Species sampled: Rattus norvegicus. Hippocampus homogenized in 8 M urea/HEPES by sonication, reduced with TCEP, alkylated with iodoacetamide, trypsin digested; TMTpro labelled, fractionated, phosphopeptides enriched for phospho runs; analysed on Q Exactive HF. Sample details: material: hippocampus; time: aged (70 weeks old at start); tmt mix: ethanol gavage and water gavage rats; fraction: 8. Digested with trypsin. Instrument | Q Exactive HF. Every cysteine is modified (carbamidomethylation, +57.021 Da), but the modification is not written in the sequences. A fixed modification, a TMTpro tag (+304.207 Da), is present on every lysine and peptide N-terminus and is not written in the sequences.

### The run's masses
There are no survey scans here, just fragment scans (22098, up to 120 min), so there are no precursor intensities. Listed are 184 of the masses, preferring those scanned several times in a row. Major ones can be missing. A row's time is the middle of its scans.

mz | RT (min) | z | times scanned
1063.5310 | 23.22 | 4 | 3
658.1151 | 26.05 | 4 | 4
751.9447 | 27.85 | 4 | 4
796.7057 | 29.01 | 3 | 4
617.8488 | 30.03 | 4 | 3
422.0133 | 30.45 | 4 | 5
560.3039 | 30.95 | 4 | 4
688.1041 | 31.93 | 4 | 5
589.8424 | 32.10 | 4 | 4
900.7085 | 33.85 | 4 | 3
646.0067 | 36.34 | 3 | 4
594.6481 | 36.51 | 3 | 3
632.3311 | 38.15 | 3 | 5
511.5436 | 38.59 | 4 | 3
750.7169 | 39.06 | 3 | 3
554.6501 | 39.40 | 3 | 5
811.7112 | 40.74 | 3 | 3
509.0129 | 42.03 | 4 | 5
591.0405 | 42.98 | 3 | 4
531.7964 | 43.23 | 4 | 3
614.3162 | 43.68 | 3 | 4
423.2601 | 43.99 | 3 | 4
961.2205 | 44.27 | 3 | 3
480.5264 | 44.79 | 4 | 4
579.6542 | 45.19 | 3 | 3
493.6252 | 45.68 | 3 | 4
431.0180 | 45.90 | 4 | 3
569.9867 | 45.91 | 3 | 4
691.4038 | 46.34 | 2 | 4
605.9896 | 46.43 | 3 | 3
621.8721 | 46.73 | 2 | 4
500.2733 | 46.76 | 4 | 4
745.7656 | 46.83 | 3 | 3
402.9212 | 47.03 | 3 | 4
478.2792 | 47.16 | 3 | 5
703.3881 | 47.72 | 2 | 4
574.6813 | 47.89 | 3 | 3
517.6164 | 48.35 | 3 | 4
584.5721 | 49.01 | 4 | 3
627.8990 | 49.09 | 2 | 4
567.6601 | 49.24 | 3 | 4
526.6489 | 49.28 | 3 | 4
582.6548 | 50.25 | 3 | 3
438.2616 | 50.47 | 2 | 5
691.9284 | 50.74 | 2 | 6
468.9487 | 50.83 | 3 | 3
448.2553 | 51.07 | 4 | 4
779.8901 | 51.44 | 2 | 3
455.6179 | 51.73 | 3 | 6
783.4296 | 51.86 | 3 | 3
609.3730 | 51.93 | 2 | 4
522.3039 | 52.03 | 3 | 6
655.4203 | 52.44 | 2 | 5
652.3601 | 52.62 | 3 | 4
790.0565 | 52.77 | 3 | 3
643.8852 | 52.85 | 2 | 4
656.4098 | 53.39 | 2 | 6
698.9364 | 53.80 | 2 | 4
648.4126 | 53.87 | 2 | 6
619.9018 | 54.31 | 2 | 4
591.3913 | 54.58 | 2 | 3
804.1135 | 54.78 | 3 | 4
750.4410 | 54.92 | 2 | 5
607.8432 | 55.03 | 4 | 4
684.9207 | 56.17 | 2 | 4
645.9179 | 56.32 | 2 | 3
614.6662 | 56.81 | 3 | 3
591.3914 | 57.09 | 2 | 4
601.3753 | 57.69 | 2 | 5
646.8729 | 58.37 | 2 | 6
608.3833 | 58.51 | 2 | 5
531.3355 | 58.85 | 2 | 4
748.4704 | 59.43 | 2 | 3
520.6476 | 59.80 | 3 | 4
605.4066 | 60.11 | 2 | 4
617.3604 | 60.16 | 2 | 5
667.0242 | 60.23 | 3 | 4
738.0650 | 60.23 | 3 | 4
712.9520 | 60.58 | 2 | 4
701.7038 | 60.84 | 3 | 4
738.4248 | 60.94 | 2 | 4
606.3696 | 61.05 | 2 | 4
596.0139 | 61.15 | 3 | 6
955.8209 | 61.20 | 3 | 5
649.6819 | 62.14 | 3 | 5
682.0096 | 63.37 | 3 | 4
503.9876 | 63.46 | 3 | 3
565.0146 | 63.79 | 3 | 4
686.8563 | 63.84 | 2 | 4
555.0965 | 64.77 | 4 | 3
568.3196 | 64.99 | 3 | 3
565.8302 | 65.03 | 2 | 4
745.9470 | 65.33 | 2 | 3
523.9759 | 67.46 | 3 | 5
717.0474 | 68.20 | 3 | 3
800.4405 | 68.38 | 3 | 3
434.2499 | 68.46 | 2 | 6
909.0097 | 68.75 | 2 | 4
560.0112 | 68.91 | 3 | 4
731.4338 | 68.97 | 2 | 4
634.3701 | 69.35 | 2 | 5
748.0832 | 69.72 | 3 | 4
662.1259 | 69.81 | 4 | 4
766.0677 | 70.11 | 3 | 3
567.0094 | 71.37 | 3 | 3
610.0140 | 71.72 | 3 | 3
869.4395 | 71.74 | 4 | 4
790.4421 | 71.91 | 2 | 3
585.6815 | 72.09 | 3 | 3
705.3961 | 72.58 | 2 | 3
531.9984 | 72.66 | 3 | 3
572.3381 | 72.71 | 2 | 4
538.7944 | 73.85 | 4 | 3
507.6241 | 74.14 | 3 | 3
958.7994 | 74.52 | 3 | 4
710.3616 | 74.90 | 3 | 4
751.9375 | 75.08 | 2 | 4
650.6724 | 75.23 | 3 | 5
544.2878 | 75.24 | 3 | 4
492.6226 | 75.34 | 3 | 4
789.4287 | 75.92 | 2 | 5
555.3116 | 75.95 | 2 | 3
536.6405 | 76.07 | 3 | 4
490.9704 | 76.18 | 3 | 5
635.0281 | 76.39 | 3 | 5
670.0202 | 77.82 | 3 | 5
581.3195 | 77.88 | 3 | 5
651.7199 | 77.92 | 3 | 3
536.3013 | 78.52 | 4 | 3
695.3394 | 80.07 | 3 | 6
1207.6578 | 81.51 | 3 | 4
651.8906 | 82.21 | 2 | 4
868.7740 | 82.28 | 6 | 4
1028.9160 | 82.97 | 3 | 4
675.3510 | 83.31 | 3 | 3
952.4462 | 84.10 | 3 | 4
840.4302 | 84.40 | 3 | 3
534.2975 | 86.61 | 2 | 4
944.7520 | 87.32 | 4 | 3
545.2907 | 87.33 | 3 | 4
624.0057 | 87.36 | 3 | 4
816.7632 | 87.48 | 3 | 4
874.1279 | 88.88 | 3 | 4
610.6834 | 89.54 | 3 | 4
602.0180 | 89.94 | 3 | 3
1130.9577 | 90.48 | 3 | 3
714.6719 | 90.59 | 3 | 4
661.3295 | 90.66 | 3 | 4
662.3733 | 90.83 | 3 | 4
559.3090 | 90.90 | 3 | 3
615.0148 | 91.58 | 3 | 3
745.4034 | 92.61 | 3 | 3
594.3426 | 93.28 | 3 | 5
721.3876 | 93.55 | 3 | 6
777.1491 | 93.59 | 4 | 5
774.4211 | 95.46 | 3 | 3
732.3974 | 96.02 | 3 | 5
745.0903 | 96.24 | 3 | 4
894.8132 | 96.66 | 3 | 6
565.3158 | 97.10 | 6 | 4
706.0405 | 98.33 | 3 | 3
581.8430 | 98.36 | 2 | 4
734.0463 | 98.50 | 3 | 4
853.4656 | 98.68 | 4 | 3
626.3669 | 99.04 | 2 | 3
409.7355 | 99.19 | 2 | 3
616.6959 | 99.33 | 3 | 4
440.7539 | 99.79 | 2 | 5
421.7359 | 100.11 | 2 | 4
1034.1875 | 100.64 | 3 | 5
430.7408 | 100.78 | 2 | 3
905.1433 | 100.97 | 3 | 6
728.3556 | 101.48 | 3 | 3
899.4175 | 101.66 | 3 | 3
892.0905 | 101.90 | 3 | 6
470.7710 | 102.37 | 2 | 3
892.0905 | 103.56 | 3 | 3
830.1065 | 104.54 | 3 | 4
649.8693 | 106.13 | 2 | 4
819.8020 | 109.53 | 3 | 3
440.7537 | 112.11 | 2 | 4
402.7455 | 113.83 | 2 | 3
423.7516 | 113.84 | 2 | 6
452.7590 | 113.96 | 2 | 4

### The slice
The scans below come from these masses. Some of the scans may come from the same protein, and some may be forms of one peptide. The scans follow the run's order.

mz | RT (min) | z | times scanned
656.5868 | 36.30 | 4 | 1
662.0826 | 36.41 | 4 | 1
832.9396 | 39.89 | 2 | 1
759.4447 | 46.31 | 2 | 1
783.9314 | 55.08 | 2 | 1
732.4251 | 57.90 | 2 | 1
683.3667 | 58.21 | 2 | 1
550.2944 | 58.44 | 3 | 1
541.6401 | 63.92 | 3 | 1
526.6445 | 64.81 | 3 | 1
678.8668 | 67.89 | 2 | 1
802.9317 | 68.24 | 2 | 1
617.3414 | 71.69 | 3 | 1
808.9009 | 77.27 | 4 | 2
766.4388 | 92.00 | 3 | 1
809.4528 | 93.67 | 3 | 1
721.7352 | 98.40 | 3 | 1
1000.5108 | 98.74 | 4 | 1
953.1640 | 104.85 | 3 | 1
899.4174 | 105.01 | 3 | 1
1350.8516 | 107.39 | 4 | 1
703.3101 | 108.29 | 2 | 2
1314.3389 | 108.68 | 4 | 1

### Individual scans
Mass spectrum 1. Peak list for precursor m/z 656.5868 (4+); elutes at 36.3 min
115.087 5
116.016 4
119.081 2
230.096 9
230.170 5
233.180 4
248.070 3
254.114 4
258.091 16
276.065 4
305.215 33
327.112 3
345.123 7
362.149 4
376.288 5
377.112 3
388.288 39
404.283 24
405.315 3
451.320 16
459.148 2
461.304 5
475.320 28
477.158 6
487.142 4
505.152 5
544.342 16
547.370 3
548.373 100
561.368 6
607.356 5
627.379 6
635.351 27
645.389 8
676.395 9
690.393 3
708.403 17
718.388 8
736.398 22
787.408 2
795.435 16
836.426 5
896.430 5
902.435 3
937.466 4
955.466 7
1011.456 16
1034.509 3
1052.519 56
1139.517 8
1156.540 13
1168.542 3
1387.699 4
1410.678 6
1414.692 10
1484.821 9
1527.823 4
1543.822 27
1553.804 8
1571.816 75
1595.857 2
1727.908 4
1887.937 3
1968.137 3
Call: VACTCDQKPCSCPK, very high, 99%
Protein: Glutamate decarboxylase 2 (Gad2, Q05683)
What each peak is: internal-PC-CO = 230.096, internal-CS = 248.070, internal-PC = 258.091, internal-CD = 276.065, intact tag = 305.215, internal-PCS-H2O = 327.112, internal-PCS = 345.123, a1 = 376.288, internal-TCD = 377.112, b1 = 404.283, y1 = 451.320, b2 = 475.320, internal-PCSC = 505.152, y2 = 548.373, internal-QK = 561.368, a3 = 607.356, b3 = 635.351, internal-DQK = 676.395, y3-H2O = 690.393, y3 = 708.403, b4-H2O = 718.388, b4 = 736.398, y4 = 795.435, internal-CDQK = 836.426, b5 = 896.430, y5 = 955.466, b6 = 1011.456, y6-H2O = 1034.509, y6 = 1052.519, b7 = 1139.517, y7 = 1484.821, a8 = 1543.822, b8-H2O = 1553.804, b8 = 1571.816, y8-NH3 = 1595.857, y9 = 1727.908, y10 = 1887.937

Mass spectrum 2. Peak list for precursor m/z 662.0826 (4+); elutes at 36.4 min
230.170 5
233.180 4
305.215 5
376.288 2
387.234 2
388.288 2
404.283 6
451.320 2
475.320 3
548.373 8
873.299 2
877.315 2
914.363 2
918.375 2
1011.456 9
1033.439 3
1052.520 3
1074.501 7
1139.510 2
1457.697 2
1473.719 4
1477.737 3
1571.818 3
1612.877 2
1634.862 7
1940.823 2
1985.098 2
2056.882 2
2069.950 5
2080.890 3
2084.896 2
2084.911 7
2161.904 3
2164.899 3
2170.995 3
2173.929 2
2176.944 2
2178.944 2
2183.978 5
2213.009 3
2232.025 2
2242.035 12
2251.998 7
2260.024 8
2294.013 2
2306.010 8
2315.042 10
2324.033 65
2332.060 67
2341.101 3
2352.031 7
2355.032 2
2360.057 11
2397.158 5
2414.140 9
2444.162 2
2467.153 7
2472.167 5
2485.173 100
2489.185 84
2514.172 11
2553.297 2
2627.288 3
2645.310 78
Call: no peptide assigned

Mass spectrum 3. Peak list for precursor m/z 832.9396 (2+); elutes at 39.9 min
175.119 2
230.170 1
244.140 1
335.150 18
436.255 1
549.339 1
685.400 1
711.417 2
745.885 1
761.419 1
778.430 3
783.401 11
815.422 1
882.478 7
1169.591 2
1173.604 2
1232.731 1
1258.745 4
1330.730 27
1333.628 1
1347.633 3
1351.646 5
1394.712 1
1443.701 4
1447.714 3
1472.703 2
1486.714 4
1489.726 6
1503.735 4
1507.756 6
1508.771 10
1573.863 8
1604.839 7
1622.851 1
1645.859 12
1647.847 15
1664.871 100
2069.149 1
Call: MLPDKDCR and a sodium ion in place of a proton (+21.982 Da), position not fixed by the fragments, high, 90%
Protein: Cofilin-1 (Cfl1, P45592)
What each peak is: y1 = 175.119, y2 = 335.150, b1 = 436.255, b2 = 549.339, b7(2+) = 745.885, b4 = 783.401, y4 = 882.478, b6 = 1330.730, p = 1664.871

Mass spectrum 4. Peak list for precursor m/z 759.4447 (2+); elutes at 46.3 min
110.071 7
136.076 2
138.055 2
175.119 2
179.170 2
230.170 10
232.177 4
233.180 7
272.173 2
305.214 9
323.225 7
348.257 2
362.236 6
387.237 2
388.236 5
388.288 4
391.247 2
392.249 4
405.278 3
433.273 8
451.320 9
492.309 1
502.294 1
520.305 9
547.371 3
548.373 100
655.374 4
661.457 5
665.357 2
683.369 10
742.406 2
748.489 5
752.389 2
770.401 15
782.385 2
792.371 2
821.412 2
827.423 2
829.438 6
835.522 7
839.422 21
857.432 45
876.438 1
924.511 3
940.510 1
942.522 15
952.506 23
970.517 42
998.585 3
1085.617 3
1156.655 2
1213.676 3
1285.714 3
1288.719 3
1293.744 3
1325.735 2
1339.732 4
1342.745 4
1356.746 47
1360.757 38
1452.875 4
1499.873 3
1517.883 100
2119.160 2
Call: GASYSSIPK, very high, 99%
Protein: Filamin-C (Flnc, D3ZHA0)
What each peak is: immonium Y = 136.076, intact tag = 305.214, b1 = 362.236, a2 = 405.278, b2 = 433.273, y1 = 451.320, a3 = 492.309, b3-H2O = 502.294, b3 = 520.305, y2 = 548.373, a4 = 655.374, y3 = 661.457, b4-H2O = 665.357, b4 = 683.369, a5 = 742.406, y4 = 748.489, b5-H2O = 752.389, b5 = 770.401, a6 = 829.438, y5 = 835.522, b6-H2O = 839.422, b6 = 857.432, a7 = 942.522, b7-H2O = 952.506, b7 = 970.517, y6 = 998.585, y7 = 1085.617, y8 = 1156.655, p = 1517.883

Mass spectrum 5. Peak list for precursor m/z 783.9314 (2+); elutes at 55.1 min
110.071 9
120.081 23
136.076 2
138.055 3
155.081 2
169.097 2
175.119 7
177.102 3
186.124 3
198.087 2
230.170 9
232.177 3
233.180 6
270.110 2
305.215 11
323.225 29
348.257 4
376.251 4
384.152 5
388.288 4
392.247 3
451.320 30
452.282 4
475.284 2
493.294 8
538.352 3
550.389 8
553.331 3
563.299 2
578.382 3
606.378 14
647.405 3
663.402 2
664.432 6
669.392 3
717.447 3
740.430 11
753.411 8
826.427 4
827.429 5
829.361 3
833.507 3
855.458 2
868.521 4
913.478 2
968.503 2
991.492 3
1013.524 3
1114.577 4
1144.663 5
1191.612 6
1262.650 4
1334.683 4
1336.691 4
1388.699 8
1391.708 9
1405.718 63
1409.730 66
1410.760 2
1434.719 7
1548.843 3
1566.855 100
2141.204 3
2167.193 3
Call: FTTGDAMSK as its M+1 isotope, high, 90%
Protein: Coactosin-like protein (Cotl1, B0BNA5)
What each peak is: immonium F = 120.081, intact tag = 305.215, y1 = 451.320, b1 = 452.282, y2 = 538.352, b2 = 553.331, y3 = 669.392, y4 = 740.430, b5 = 826.427, b5 M+1 = 827.429, y5 = 855.458, y7 = 1013.524, y8 = 1114.577

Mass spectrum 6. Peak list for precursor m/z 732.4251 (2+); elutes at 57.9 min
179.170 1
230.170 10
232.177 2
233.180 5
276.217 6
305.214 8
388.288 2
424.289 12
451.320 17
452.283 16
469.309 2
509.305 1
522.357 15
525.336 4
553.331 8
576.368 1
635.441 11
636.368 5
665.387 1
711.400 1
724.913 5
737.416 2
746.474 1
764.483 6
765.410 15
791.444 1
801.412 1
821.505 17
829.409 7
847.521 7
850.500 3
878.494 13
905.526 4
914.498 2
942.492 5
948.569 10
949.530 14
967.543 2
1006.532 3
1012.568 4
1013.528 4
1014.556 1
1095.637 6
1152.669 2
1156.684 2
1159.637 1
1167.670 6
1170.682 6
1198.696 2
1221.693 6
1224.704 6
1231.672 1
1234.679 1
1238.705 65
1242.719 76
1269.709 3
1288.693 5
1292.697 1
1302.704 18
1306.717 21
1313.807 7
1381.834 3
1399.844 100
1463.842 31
Call: FTM(+15.99)ELAK, very high, 99%
Protein: Glutamate dehydrogenase 1, mitochondrial (Glud1, P10860)
What each peak is: intact tag = 305.214, a1 = 424.289, y1 = 451.320, b1 = 452.283, y2 = 522.357, a2 = 525.336, b2 = 553.331, y3 = 635.441, b3-CH4SO = 636.368, y4-H2O = 746.474, y4 = 764.483, b4-CH4SO = 765.410, a4 = 801.412, b4 = 829.409, y5-CH4SO = 847.521, b5-CH4SO = 878.494, a5 = 914.498, b5 = 942.492, y6-CH4SO = 948.569, b6-CH4SO = 949.530, y6 = 1012.568, b6 = 1013.528, p = 1463.842

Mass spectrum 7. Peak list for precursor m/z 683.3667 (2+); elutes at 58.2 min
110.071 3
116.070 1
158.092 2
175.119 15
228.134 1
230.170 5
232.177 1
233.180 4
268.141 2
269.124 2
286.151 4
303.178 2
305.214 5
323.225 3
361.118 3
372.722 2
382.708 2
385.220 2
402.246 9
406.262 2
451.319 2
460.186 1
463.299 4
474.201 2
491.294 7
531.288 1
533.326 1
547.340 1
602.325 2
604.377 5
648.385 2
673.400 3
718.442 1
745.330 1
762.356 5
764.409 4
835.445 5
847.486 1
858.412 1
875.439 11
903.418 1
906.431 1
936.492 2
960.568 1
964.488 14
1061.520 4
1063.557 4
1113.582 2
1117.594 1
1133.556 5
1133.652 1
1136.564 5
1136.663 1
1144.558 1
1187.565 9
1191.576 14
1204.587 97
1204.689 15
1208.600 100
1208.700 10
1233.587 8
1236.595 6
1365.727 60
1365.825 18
Call: WLCAEVQR, very high, 99%
Protein: threonine--tRNA ligase (Tars3, A0A8I6AAW1)
What each peak is: y1-NH3 = 158.092, y1 = 175.119, y2-NH3 = 286.151, y2 = 303.178, intact tag = 305.214, y3-NH3 = 385.220, y3 = 402.246, a1 = 463.299, b1 = 491.294, y4 = 531.288, y5 = 602.325, b2 = 604.377, y6-NH3 = 745.330, y6 = 762.356, b3 = 764.409, b4 = 835.445, y7-NH3 = 858.412, y7 = 875.439, a5 = 936.492, b5 = 964.488, b6 = 1063.557, p = 1365.727

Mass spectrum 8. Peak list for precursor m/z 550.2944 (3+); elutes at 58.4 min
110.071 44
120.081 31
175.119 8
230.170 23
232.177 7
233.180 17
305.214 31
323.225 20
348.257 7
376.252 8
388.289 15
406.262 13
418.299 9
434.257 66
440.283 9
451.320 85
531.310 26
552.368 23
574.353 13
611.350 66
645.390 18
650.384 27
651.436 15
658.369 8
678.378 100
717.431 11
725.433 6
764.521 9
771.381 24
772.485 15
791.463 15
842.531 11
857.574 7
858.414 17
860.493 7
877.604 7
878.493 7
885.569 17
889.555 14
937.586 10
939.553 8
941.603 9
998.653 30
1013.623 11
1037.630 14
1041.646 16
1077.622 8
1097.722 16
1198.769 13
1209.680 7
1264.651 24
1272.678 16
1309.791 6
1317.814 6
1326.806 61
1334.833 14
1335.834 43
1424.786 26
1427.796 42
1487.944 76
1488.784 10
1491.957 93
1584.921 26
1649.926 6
Call: EPFLSCCK, very high, 99%
Protein: Complement C4 (C4, P08649)
What each peak is: immonium F = 120.081, intact tag = 305.214, a1 = 406.262, b1 = 434.257, y1 = 451.320, b2 = 531.310, y2 = 611.350, a3 = 650.384, b3 = 678.378, y3 = 771.381, b4 = 791.463, y4 = 858.414, b5 = 878.493

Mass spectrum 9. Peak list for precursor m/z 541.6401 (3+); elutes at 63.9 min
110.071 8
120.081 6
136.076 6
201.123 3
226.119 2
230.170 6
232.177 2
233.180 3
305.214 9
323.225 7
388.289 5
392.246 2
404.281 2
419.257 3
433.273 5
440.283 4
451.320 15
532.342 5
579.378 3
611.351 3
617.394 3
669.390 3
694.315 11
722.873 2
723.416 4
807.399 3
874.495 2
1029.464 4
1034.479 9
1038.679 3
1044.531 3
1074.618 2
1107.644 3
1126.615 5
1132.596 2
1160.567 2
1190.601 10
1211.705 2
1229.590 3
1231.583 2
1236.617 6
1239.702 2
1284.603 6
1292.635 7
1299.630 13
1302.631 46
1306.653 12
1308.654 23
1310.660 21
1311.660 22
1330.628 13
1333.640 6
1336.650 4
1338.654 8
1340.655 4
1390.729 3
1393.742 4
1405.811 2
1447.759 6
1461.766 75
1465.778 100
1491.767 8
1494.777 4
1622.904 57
Call: unassigned

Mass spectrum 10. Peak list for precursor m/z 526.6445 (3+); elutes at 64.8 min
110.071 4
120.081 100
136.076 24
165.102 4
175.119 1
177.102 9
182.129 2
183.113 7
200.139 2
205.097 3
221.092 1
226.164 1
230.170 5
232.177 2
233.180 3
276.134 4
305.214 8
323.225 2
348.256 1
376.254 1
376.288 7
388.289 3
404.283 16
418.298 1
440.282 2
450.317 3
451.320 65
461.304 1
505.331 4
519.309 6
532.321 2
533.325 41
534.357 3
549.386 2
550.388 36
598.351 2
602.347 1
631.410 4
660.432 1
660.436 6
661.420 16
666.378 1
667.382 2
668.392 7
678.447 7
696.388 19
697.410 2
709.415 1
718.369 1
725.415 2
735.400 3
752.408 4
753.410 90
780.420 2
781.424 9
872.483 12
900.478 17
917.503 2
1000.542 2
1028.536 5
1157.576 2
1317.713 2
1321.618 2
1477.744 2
Call: VEYGFQVK, very high, 99%
Protein: Complement C4 (C4, P08649)
What each peak is: immonium F = 120.081, immonium Y = 136.076, internal-GF-CO = 177.102, internal-GF = 205.097, internal-YG = 221.092, y1(2+) = 226.164, internal-FQ = 276.134, intact tag = 305.214, a1 = 376.288, b1 = 404.283, y1 = 451.320, a2 = 505.331, b2 = 533.325, y2 = 550.388, y3-H2O = 660.436, y3-NH3 = 661.420, a3 = 668.392, y3 = 678.447, b3 = 696.388, a4 = 725.415, b4-H2O = 735.400, b4 = 753.410, a5 = 872.483, b5 = 900.478, a6 = 1000.542, b6 = 1028.536

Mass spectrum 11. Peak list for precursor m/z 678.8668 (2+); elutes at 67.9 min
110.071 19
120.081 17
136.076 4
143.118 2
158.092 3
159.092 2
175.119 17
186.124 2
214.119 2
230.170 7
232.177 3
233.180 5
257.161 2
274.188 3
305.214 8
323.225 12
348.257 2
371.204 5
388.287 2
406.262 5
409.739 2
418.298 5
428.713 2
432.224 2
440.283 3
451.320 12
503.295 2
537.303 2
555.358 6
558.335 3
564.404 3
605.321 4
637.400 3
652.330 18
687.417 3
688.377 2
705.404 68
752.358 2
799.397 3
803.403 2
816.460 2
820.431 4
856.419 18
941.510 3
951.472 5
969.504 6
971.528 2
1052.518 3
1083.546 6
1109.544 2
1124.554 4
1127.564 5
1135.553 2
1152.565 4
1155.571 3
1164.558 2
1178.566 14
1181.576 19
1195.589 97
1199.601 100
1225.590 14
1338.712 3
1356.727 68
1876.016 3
Call: TMDFGLNVR, very high, 99%
Protein: LIM domain kinase 1 (Limk1, P53669)
What each peak is: immonium F = 120.081, y1-NH3 = 158.092, y1 = 175.119, y2-NH3 = 257.161, y2 = 274.188, intact tag = 305.214, y3-NH3 = 371.204, b1 = 406.262, internal-FGLN = 432.224, b2 = 537.303, y5 = 558.335, b3 = 652.330, y6-NH3 = 688.377, y6 = 705.404, b4 = 799.397, y7-NH3 = 803.403, y7 = 820.431, b5 = 856.419, a6 = 941.510, y8 = 951.472, b6 = 969.504, b7 = 1083.546, p = 1356.727

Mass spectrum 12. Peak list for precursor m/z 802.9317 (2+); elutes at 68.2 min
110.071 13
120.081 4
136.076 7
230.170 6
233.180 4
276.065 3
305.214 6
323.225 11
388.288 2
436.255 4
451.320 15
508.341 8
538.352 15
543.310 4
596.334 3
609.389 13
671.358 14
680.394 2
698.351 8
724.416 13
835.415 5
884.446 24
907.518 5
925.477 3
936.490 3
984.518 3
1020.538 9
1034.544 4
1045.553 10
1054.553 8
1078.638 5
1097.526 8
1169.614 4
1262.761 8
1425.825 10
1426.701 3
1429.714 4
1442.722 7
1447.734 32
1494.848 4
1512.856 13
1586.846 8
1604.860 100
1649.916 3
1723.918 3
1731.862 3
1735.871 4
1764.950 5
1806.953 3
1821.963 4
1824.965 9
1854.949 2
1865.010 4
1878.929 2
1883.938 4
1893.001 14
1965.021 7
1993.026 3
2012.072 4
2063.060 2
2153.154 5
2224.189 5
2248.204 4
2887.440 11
Call: MFDLNGDGK, high, 90%
Protein: Calretinin (Calb2, P47728)
What each peak is: immonium F = 120.081, intact tag = 305.214, b1 = 436.255, y1 = 451.320, y2 = 508.341, y4 = 680.394, b3 = 698.351, y6 = 907.518, b5 = 925.477, b7 = 1097.526, y8 = 1169.614, p = 1604.860

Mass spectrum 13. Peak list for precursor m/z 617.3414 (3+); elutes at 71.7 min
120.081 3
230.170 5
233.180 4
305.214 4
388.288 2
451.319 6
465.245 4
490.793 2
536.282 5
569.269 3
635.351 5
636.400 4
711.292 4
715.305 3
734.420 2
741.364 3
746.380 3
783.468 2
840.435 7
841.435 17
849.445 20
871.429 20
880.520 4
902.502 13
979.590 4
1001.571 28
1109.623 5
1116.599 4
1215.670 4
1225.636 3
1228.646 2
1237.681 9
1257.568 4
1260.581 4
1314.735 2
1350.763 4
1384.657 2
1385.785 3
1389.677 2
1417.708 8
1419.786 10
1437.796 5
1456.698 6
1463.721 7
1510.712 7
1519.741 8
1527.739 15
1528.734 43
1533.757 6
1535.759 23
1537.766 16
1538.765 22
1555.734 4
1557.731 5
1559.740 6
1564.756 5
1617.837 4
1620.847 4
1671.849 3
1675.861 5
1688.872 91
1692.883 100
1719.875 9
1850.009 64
Call: CAVVDVPFGGAK with a sodium ion in place of a proton (+21.982 Da); the site is not settled, low, 40%
Protein: Glutamate dehydrogenase 1, mitochondrial (Glud1, P10860), if the peptide is right
What each peak is: immonium F = 120.081, intact tag = 305.214, y1 = 451.319, b1 = 465.245, b2 = 536.282, b3 = 635.351, y4 = 636.400, b4 = 734.420, y5 = 783.468, b5 = 871.429, y6 = 880.520, y7 = 979.590, y8 = 1116.599, y9 = 1215.670, y10 = 1314.735, y11 = 1385.785, p = 1850.009

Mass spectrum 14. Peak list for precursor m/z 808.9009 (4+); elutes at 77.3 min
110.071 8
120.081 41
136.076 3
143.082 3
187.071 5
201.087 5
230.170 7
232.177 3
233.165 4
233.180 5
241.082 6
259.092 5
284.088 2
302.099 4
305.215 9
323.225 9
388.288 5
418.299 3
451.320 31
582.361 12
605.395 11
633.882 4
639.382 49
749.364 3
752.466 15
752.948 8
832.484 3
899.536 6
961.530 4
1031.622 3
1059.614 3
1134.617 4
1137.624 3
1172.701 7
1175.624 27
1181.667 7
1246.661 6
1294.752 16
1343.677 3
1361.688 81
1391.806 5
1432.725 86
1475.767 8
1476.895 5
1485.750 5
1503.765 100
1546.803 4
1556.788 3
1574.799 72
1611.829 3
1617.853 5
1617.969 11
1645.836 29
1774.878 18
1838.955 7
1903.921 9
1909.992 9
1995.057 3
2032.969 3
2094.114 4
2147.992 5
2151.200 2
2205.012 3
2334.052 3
Call: LREEEVDADAAAAEEEDGEFLGMK, very high, 99%
Protein: Protein YIPF3 (Yipf3, Q6TUD4)
What each peak is: immonium F = 120.081, internal-AA = 143.082, internal-DA = 187.071, internal-AE = 201.087, internal-EE-H2O = 241.082, internal-EE = 259.092, internal-DAD = 302.099, intact tag = 305.215, b1 = 418.299, y1 = 451.320, y2 = 582.361, y3 = 639.382, y4 = 752.466, b4 = 832.484, y5 = 899.536, b5 = 961.530, b7 = 1175.624, b8 = 1246.661, b9-H2O = 1343.677, b9 = 1361.688, b10 = 1432.725, a11 = 1475.767, b11-H2O = 1485.750, b11 = 1503.765, a12 = 1546.803, b12-H2O = 1556.788, b12 = 1574.799, b13 = 1645.836, b14 = 1774.878, b15 = 1903.921, b16 = 2032.969, b17 = 2147.992, b18 = 2205.012, b19 = 2334.052

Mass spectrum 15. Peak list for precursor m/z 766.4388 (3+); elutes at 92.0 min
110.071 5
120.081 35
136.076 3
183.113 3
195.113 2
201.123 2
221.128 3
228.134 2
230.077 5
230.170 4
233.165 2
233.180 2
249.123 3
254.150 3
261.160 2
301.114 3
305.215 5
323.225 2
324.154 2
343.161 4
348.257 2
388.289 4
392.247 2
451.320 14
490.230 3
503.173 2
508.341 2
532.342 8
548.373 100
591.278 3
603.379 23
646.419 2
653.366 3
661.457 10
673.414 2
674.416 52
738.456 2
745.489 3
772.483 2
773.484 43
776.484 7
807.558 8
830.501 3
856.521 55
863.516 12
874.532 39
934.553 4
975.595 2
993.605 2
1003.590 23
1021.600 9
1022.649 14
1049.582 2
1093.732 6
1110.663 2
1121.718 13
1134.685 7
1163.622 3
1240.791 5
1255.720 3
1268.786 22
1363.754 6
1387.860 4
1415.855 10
Call: VQAAVTFLNDASDLPK, very high, 99%
Protein: Saccharopine dehydrogenase-like oxidoreductase (Sccpdh, Q6AY30)
What each peak is: immonium F = 120.081, internal-VT-H2O = 183.113, internal-VT = 201.123, internal-TF-CO = 221.128, internal-LN = 228.134, internal-ND = 230.077, internal-FL-CO = 233.165, internal-TF = 249.123, internal-FL = 261.160, internal-NDA = 301.114, intact tag = 305.215, internal-LND = 343.161, y1 = 451.320, internal-FLND = 490.230, b2 = 532.342, y2 = 548.373, b3 = 603.379, a4 = 646.419, y3 = 661.457, b4 = 674.416, a5 = 745.489, b5 = 773.484, y4 = 776.484, b6-H2O = 856.521, y5 = 863.516, b6 = 874.532, y6 = 934.553, a7 = 993.605, b7-H2O = 1003.590, b7 = 1021.600, y7 = 1049.582, b8 = 1134.685, y8 = 1163.622, b10 = 1363.754

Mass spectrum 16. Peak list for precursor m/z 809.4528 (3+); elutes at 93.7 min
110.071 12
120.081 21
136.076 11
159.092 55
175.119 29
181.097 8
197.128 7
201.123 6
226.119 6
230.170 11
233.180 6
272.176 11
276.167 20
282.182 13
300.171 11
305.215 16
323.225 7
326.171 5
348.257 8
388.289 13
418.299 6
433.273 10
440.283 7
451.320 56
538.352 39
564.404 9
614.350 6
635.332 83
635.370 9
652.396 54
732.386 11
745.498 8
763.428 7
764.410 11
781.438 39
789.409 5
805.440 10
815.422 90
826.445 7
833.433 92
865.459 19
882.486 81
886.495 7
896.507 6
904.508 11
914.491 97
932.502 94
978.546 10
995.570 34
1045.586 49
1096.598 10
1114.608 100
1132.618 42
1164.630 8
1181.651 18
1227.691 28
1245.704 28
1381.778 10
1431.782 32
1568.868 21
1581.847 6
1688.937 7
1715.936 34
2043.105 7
Call: QSDPTVLSLWLTENSK, very high, 99%
Protein: Intraflagellar transport protein 46 homolog (Ift46, Q6AXQ9)
What each peak is: immonium W = 159.092, internal-TV = 201.123, internal-LW-CO = 272.176, internal-LW = 300.171, intact tag = 305.215, b1 = 433.273, y1 = 451.320, y2 = 538.352, b3 = 635.332, y3-NH3 = 635.370, y3 = 652.396, b4 = 732.386, y4-H2O = 763.428, y4-NH3 = 764.410, y4 = 781.438, a5 = 805.440, b5-H2O = 815.422, b5 = 833.433, y5-NH3 = 865.459, y5 = 882.486, y13(2+) = 896.507, a6 = 904.508, b6-H2O = 914.491, b6 = 932.502, y6-NH3 = 978.546, y6 = 995.570, b7 = 1045.586, b8-H2O = 1114.608, b8 = 1132.618, y7-NH3 = 1164.630, y7 = 1181.651, b9-H2O = 1227.691, b9 = 1245.704, y9 = 1381.778, b10 = 1431.782

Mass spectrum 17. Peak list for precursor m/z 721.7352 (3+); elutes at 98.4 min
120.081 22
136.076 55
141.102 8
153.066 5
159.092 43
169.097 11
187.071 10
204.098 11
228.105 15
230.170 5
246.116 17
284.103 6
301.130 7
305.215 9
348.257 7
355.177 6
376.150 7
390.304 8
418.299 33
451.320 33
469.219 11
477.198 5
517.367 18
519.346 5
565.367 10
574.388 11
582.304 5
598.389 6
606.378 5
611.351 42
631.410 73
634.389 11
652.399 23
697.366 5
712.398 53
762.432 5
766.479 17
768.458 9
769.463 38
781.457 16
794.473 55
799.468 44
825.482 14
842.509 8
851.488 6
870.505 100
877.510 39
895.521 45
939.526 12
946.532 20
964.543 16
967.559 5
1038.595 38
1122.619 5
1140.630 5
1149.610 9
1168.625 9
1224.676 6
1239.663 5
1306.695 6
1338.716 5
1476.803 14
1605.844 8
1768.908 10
Call: LFSFAPAWNLTCK, very high, 99%
Protein: Apoptosis-associated speck-like protein containing a CARD (Pycard, Q8CHK8)
What each peak is: immonium F = 120.081, internal-AP-CO = 141.102, immonium W = 159.092, internal-AP = 169.097, internal-WN = 301.130, intact tag = 305.215, internal-PAW = 355.177, a1 = 390.304, b1 = 418.299, y1 = 451.320, internal-PAWN = 469.219, b2 = 565.367, internal-PAWNL = 582.304, y2 = 611.351, b3-H2O = 634.389, b3 = 652.399, y3 = 712.398, b4-H2O = 781.457, b4 = 799.468, y4 = 825.482, a5 = 842.509, b5 = 870.505, y5 = 939.526, b6 = 967.559, b7 = 1038.595, b8 = 1224.676, b9 = 1338.716

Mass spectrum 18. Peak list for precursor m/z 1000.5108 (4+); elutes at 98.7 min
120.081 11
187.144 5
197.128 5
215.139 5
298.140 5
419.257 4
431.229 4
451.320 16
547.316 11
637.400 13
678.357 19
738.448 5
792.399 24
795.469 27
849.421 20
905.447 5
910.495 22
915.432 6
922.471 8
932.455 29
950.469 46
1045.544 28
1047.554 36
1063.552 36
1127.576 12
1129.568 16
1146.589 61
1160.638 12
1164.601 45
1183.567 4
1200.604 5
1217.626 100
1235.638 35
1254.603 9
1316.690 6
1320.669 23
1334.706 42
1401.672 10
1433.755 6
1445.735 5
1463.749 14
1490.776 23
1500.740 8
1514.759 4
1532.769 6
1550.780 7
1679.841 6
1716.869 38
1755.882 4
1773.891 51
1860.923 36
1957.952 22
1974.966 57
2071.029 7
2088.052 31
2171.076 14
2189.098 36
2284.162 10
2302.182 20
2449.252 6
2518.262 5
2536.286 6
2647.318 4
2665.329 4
Call: NQMNGTLTAVESFLTINSGPEGLCIHDGTWK, very high, 99%
Protein: Saccharopine dehydrogenase-like oxidoreductase (Sccpdh, Q6AY30)
What each peak is: immonium F = 120.081, internal-TL-CO = 187.144, internal-TL-H2O = 197.128, internal-TL = 215.139, b1 = 419.257, y1 = 451.320, b2 = 547.316, y2 = 637.400, b3 = 678.357, y3 = 738.448, b4 = 792.399, y4 = 795.469, b5 = 849.421, y5 = 910.495, a6 = 922.471, b6-H2O = 932.455, b6 = 950.469, b7-H2O = 1045.544, y6 = 1047.554, b7 = 1063.552, b8-H2O = 1146.589, y7 = 1160.638, b8 = 1164.601, b9-H2O = 1217.626, b9 = 1235.638, b10-H2O = 1316.690, y8 = 1320.669, b10 = 1334.706, y9 = 1433.755, b11-H2O = 1445.735, b11 = 1463.749, y10 = 1490.776, b12-H2O = 1532.769, b12 = 1550.780, b13-H2O = 1679.841, y12 = 1716.869, y13-H2O = 1755.882, y13 = 1773.891, y14 = 1860.923, y15-NH3 = 1957.952, y15 = 1974.966, y16-NH3 = 2071.029, y16 = 2088.052, y17-H2O = 2171.076, y17 = 2189.098, y18-H2O = 2284.162, y18 = 2302.182, y19 = 2449.252, y20-H2O = 2518.262, y20 = 2536.286, y21-H2O = 2647.318, y21 = 2665.329

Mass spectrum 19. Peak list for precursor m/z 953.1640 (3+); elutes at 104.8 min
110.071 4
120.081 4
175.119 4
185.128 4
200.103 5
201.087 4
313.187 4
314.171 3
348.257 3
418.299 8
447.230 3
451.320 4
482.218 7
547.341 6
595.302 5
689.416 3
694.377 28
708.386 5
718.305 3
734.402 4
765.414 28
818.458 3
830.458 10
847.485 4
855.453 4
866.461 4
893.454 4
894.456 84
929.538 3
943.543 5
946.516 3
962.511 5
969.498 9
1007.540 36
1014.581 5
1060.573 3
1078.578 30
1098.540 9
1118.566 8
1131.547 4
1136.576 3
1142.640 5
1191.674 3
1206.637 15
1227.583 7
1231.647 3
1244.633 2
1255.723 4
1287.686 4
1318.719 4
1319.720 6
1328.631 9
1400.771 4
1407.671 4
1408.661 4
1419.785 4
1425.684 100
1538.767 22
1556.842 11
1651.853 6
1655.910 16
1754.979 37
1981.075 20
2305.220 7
Call: IEM(+15.99)AELAQILPTEENFLLCFR, very high, 99%
Protein: Calretinin (Calb2, P47728)
What each peak is: immonium F = 120.081, y1 = 175.119, internal-LA = 185.128, internal-AQ = 200.103, internal-AE = 201.087, internal-LAQ = 313.187, internal-AEL = 314.171, b1 = 418.299, y3 = 482.218, b2 = 547.341, y4 = 595.302, b3 = 694.377, y5 = 708.386, internal-PTEENF = 718.305, b4 = 765.414, b5-CH4SO = 830.458, y6 = 855.453, a5 = 866.461, b5 = 894.456, b6-CH4SO = 943.543, y7 = 969.498, b6 = 1007.540, b7-CH4SO = 1014.581, b7-H2O = 1060.573, b7 = 1078.578, y8 = 1098.540, b8-CH4SO = 1142.640, b8 = 1206.637, y9 = 1227.583, b9-CH4SO = 1255.723, b9 = 1319.720, y10 = 1328.631, y11-H2O = 1407.671, y11-NH3 = 1408.661, y11 = 1425.684, y12 = 1538.767, y13 = 1651.853

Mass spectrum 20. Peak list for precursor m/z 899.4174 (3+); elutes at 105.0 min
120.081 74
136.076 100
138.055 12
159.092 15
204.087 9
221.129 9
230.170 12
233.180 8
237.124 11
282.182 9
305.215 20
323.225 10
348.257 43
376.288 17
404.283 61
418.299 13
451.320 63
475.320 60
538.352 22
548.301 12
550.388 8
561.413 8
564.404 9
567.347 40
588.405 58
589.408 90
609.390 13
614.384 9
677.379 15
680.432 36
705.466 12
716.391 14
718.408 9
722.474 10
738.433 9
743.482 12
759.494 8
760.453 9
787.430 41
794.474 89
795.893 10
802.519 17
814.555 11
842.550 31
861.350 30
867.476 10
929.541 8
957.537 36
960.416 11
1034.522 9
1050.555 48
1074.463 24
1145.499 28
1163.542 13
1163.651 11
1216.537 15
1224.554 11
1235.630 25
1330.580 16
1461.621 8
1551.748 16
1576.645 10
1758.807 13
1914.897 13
Call: no peptide assigned

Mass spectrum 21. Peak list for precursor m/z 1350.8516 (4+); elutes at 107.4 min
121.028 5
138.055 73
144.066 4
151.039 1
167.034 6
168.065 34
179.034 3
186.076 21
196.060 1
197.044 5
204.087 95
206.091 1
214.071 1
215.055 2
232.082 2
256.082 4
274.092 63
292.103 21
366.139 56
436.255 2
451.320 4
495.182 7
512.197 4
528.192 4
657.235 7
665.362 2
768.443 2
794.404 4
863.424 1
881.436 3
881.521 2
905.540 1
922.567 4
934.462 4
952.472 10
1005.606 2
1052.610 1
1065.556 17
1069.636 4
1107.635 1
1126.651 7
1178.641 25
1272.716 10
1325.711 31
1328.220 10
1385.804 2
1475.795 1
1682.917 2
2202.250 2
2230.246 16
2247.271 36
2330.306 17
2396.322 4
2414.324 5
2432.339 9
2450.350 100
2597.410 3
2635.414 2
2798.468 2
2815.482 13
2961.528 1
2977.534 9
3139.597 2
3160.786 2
Call: MTQESALIFPFLNK carrying about 3153 Da of N-glycan of unsettled composition, high, 90%
Protein: Cell adhesion molecule 3 (Cadm3, Q1WIM3)
What each peak is: ox HexNAc fragment = 138.055, ox HexNAc fragment = 144.066, ox HexNAc-2H2O = 168.065, ox HexNAc-H2O = 186.076, ox HexNAc = 204.087, ox NeuAc-H2O = 274.092, ox NeuAc = 292.103, ox HexHexNAc = 366.139, b1 = 436.255, y1 = 451.320, ox HexHexNAcFuc = 512.197, ox Hex2HexNAc = 528.192, ox HexHexNAcNeuAc = 657.235, b3 = 665.362, b4 = 794.404, b5-H2O = 863.424, b5 = 881.436, y5-NH3 = 905.540, y5 = 922.567, b6-H2O = 934.462, b6 = 952.472, y6-NH3 = 1052.610, b7 = 1065.556, y6 = 1069.636, b8 = 1178.641, b9 = 1325.711, b12 = 1682.917, Y0 = 2247.271, Y1 = 2450.350, Y3 = 2815.482, Y4 = 2977.534, Y5 = 3139.597

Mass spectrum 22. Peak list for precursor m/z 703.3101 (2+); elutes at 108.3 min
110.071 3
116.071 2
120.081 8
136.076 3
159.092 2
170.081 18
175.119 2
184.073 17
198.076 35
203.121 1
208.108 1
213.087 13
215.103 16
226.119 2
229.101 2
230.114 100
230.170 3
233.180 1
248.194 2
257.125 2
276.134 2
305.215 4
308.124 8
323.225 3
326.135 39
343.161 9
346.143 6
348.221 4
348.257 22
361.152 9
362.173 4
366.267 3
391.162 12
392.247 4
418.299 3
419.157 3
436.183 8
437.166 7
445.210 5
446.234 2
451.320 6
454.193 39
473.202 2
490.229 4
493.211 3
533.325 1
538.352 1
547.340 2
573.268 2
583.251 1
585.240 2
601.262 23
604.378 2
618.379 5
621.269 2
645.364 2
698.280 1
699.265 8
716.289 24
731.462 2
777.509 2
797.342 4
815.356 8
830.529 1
Call: no reliable match

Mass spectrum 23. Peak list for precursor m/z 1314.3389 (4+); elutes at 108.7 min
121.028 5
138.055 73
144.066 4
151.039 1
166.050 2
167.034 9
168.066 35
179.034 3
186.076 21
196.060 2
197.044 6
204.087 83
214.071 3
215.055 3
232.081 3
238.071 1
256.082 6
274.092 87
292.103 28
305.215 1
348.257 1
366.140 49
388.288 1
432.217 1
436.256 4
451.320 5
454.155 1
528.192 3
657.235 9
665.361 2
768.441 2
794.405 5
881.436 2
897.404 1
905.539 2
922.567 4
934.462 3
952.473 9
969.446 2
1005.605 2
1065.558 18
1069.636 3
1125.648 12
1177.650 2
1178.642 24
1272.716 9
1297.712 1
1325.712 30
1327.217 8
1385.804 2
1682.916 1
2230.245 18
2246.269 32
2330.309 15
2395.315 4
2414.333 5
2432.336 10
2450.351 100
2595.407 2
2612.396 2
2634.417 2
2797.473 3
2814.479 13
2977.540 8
Call: MTQESALIFPFLNK, glycosylated (about 3007 Da of glycan, composition uncertain), high, 90%
Protein: Cell adhesion molecule 3 (Cadm3, Q1WIM3)
What each peak is: ox HexNAc fragment = 138.055, ox HexNAc fragment = 144.066, ox HexNAc-2H2O = 168.066, ox HexNAc-H2O = 186.076, ox HexNAc = 204.087, ox NeuAc-H2O = 274.092, ox NeuAc = 292.103, intact tag = 305.215, ox HexHexNAc = 366.140, b1 = 436.256, y1 = 451.320, ox Hex2HexNAc = 528.192, ox HexHexNAcNeuAc = 657.235, b3 = 665.361, b4 = 794.405, b5 = 881.436, y5-NH3 = 905.539, y5 = 922.567, b6-H2O = 934.462, b6 = 952.473, b7 = 1065.558, y6 = 1069.636, b8 = 1178.642, a9 = 1297.712, b9 = 1325.712, Y2(2+) = 1327.217, b12 = 1682.916, Y1 = 2450.351, Y4 = 2977.540

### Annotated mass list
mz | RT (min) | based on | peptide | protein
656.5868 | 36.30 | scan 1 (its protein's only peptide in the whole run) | VACTCDQKPCSCPK | Gad2 (rests on one peptide)
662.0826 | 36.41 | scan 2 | unlabelled | -
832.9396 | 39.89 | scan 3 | MLPDKDCR plus a sodium ion in place of a proton (+21.982 Da), site not determined | Cfl1
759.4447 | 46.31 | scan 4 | GASYSSIPK | Flnc
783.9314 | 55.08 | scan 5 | FTTGDAMSK as its M+1 isotope | Cotl1
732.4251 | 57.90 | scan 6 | FTM(+15.99)ELAK | Glud1
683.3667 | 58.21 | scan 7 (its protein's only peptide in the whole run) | WLCAEVQR | Tars3 (rests on one peptide)
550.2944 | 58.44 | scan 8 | EPFLSCCK | C4
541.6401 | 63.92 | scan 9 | unlabelled | -
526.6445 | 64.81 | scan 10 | VEYGFQVK | C4
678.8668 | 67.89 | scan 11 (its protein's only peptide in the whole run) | TMDFGLNVR | Limk1 (rests on one peptide)
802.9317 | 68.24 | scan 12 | MFDLNGDGK | Calb2
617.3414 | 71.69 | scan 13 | CAVVDVPFGGAK with a sodium ion in place of a proton (+21.982 Da) (unlocalised) (only a guess) | Glud1, if the peptide is right
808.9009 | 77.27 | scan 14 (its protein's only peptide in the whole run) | LREEEVDADAAAAEEEDGEFLGMK | Yipf3 (rests on one peptide)
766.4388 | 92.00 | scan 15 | VQAAVTFLNDASDLPK | Sccpdh
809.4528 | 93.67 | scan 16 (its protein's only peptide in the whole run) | QSDPTVLSLWLTENSK | Ift46 (rests on one peptide)
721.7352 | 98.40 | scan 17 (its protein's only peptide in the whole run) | LFSFAPAWNLTCK | Pycard (rests on one peptide)
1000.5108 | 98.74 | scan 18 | NQMNGTLTAVESFLTINSGPEGLCIHDGTWK | Sccpdh
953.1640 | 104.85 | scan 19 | IEM(+15.99)AELAQILPTEENFLLCFR | Calb2
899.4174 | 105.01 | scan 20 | unlabelled | -
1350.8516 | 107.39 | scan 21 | MTQESALIFPFLNK carrying about 3153 Da of N-glycan of unsettled composition | Cadm3
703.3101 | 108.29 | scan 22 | unlabelled | -
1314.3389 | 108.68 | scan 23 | MTQESALIFPFLNK, glycosylated (about 3007 Da of glycan, composition uncertain) | Cadm3

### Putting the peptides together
- Scans 8 and 10: 2 peptides of Complement C4 (C4, P08649). These scans cover residues 728-735 and 1616-1623 of its 1737 residues.
- Scans 12 and 19: 2 peptides of Calretinin (Calb2, P47728). These scans cover residues 83-103 and 162-170 of its 271 residues.
- Scans 15 and 18: 2 peptides of Saccharopine dehydrogenase-like oxidoreductase (Sccpdh, Q6AY30). These scans cover residues 168-198 and 379-394 of its 429 residues.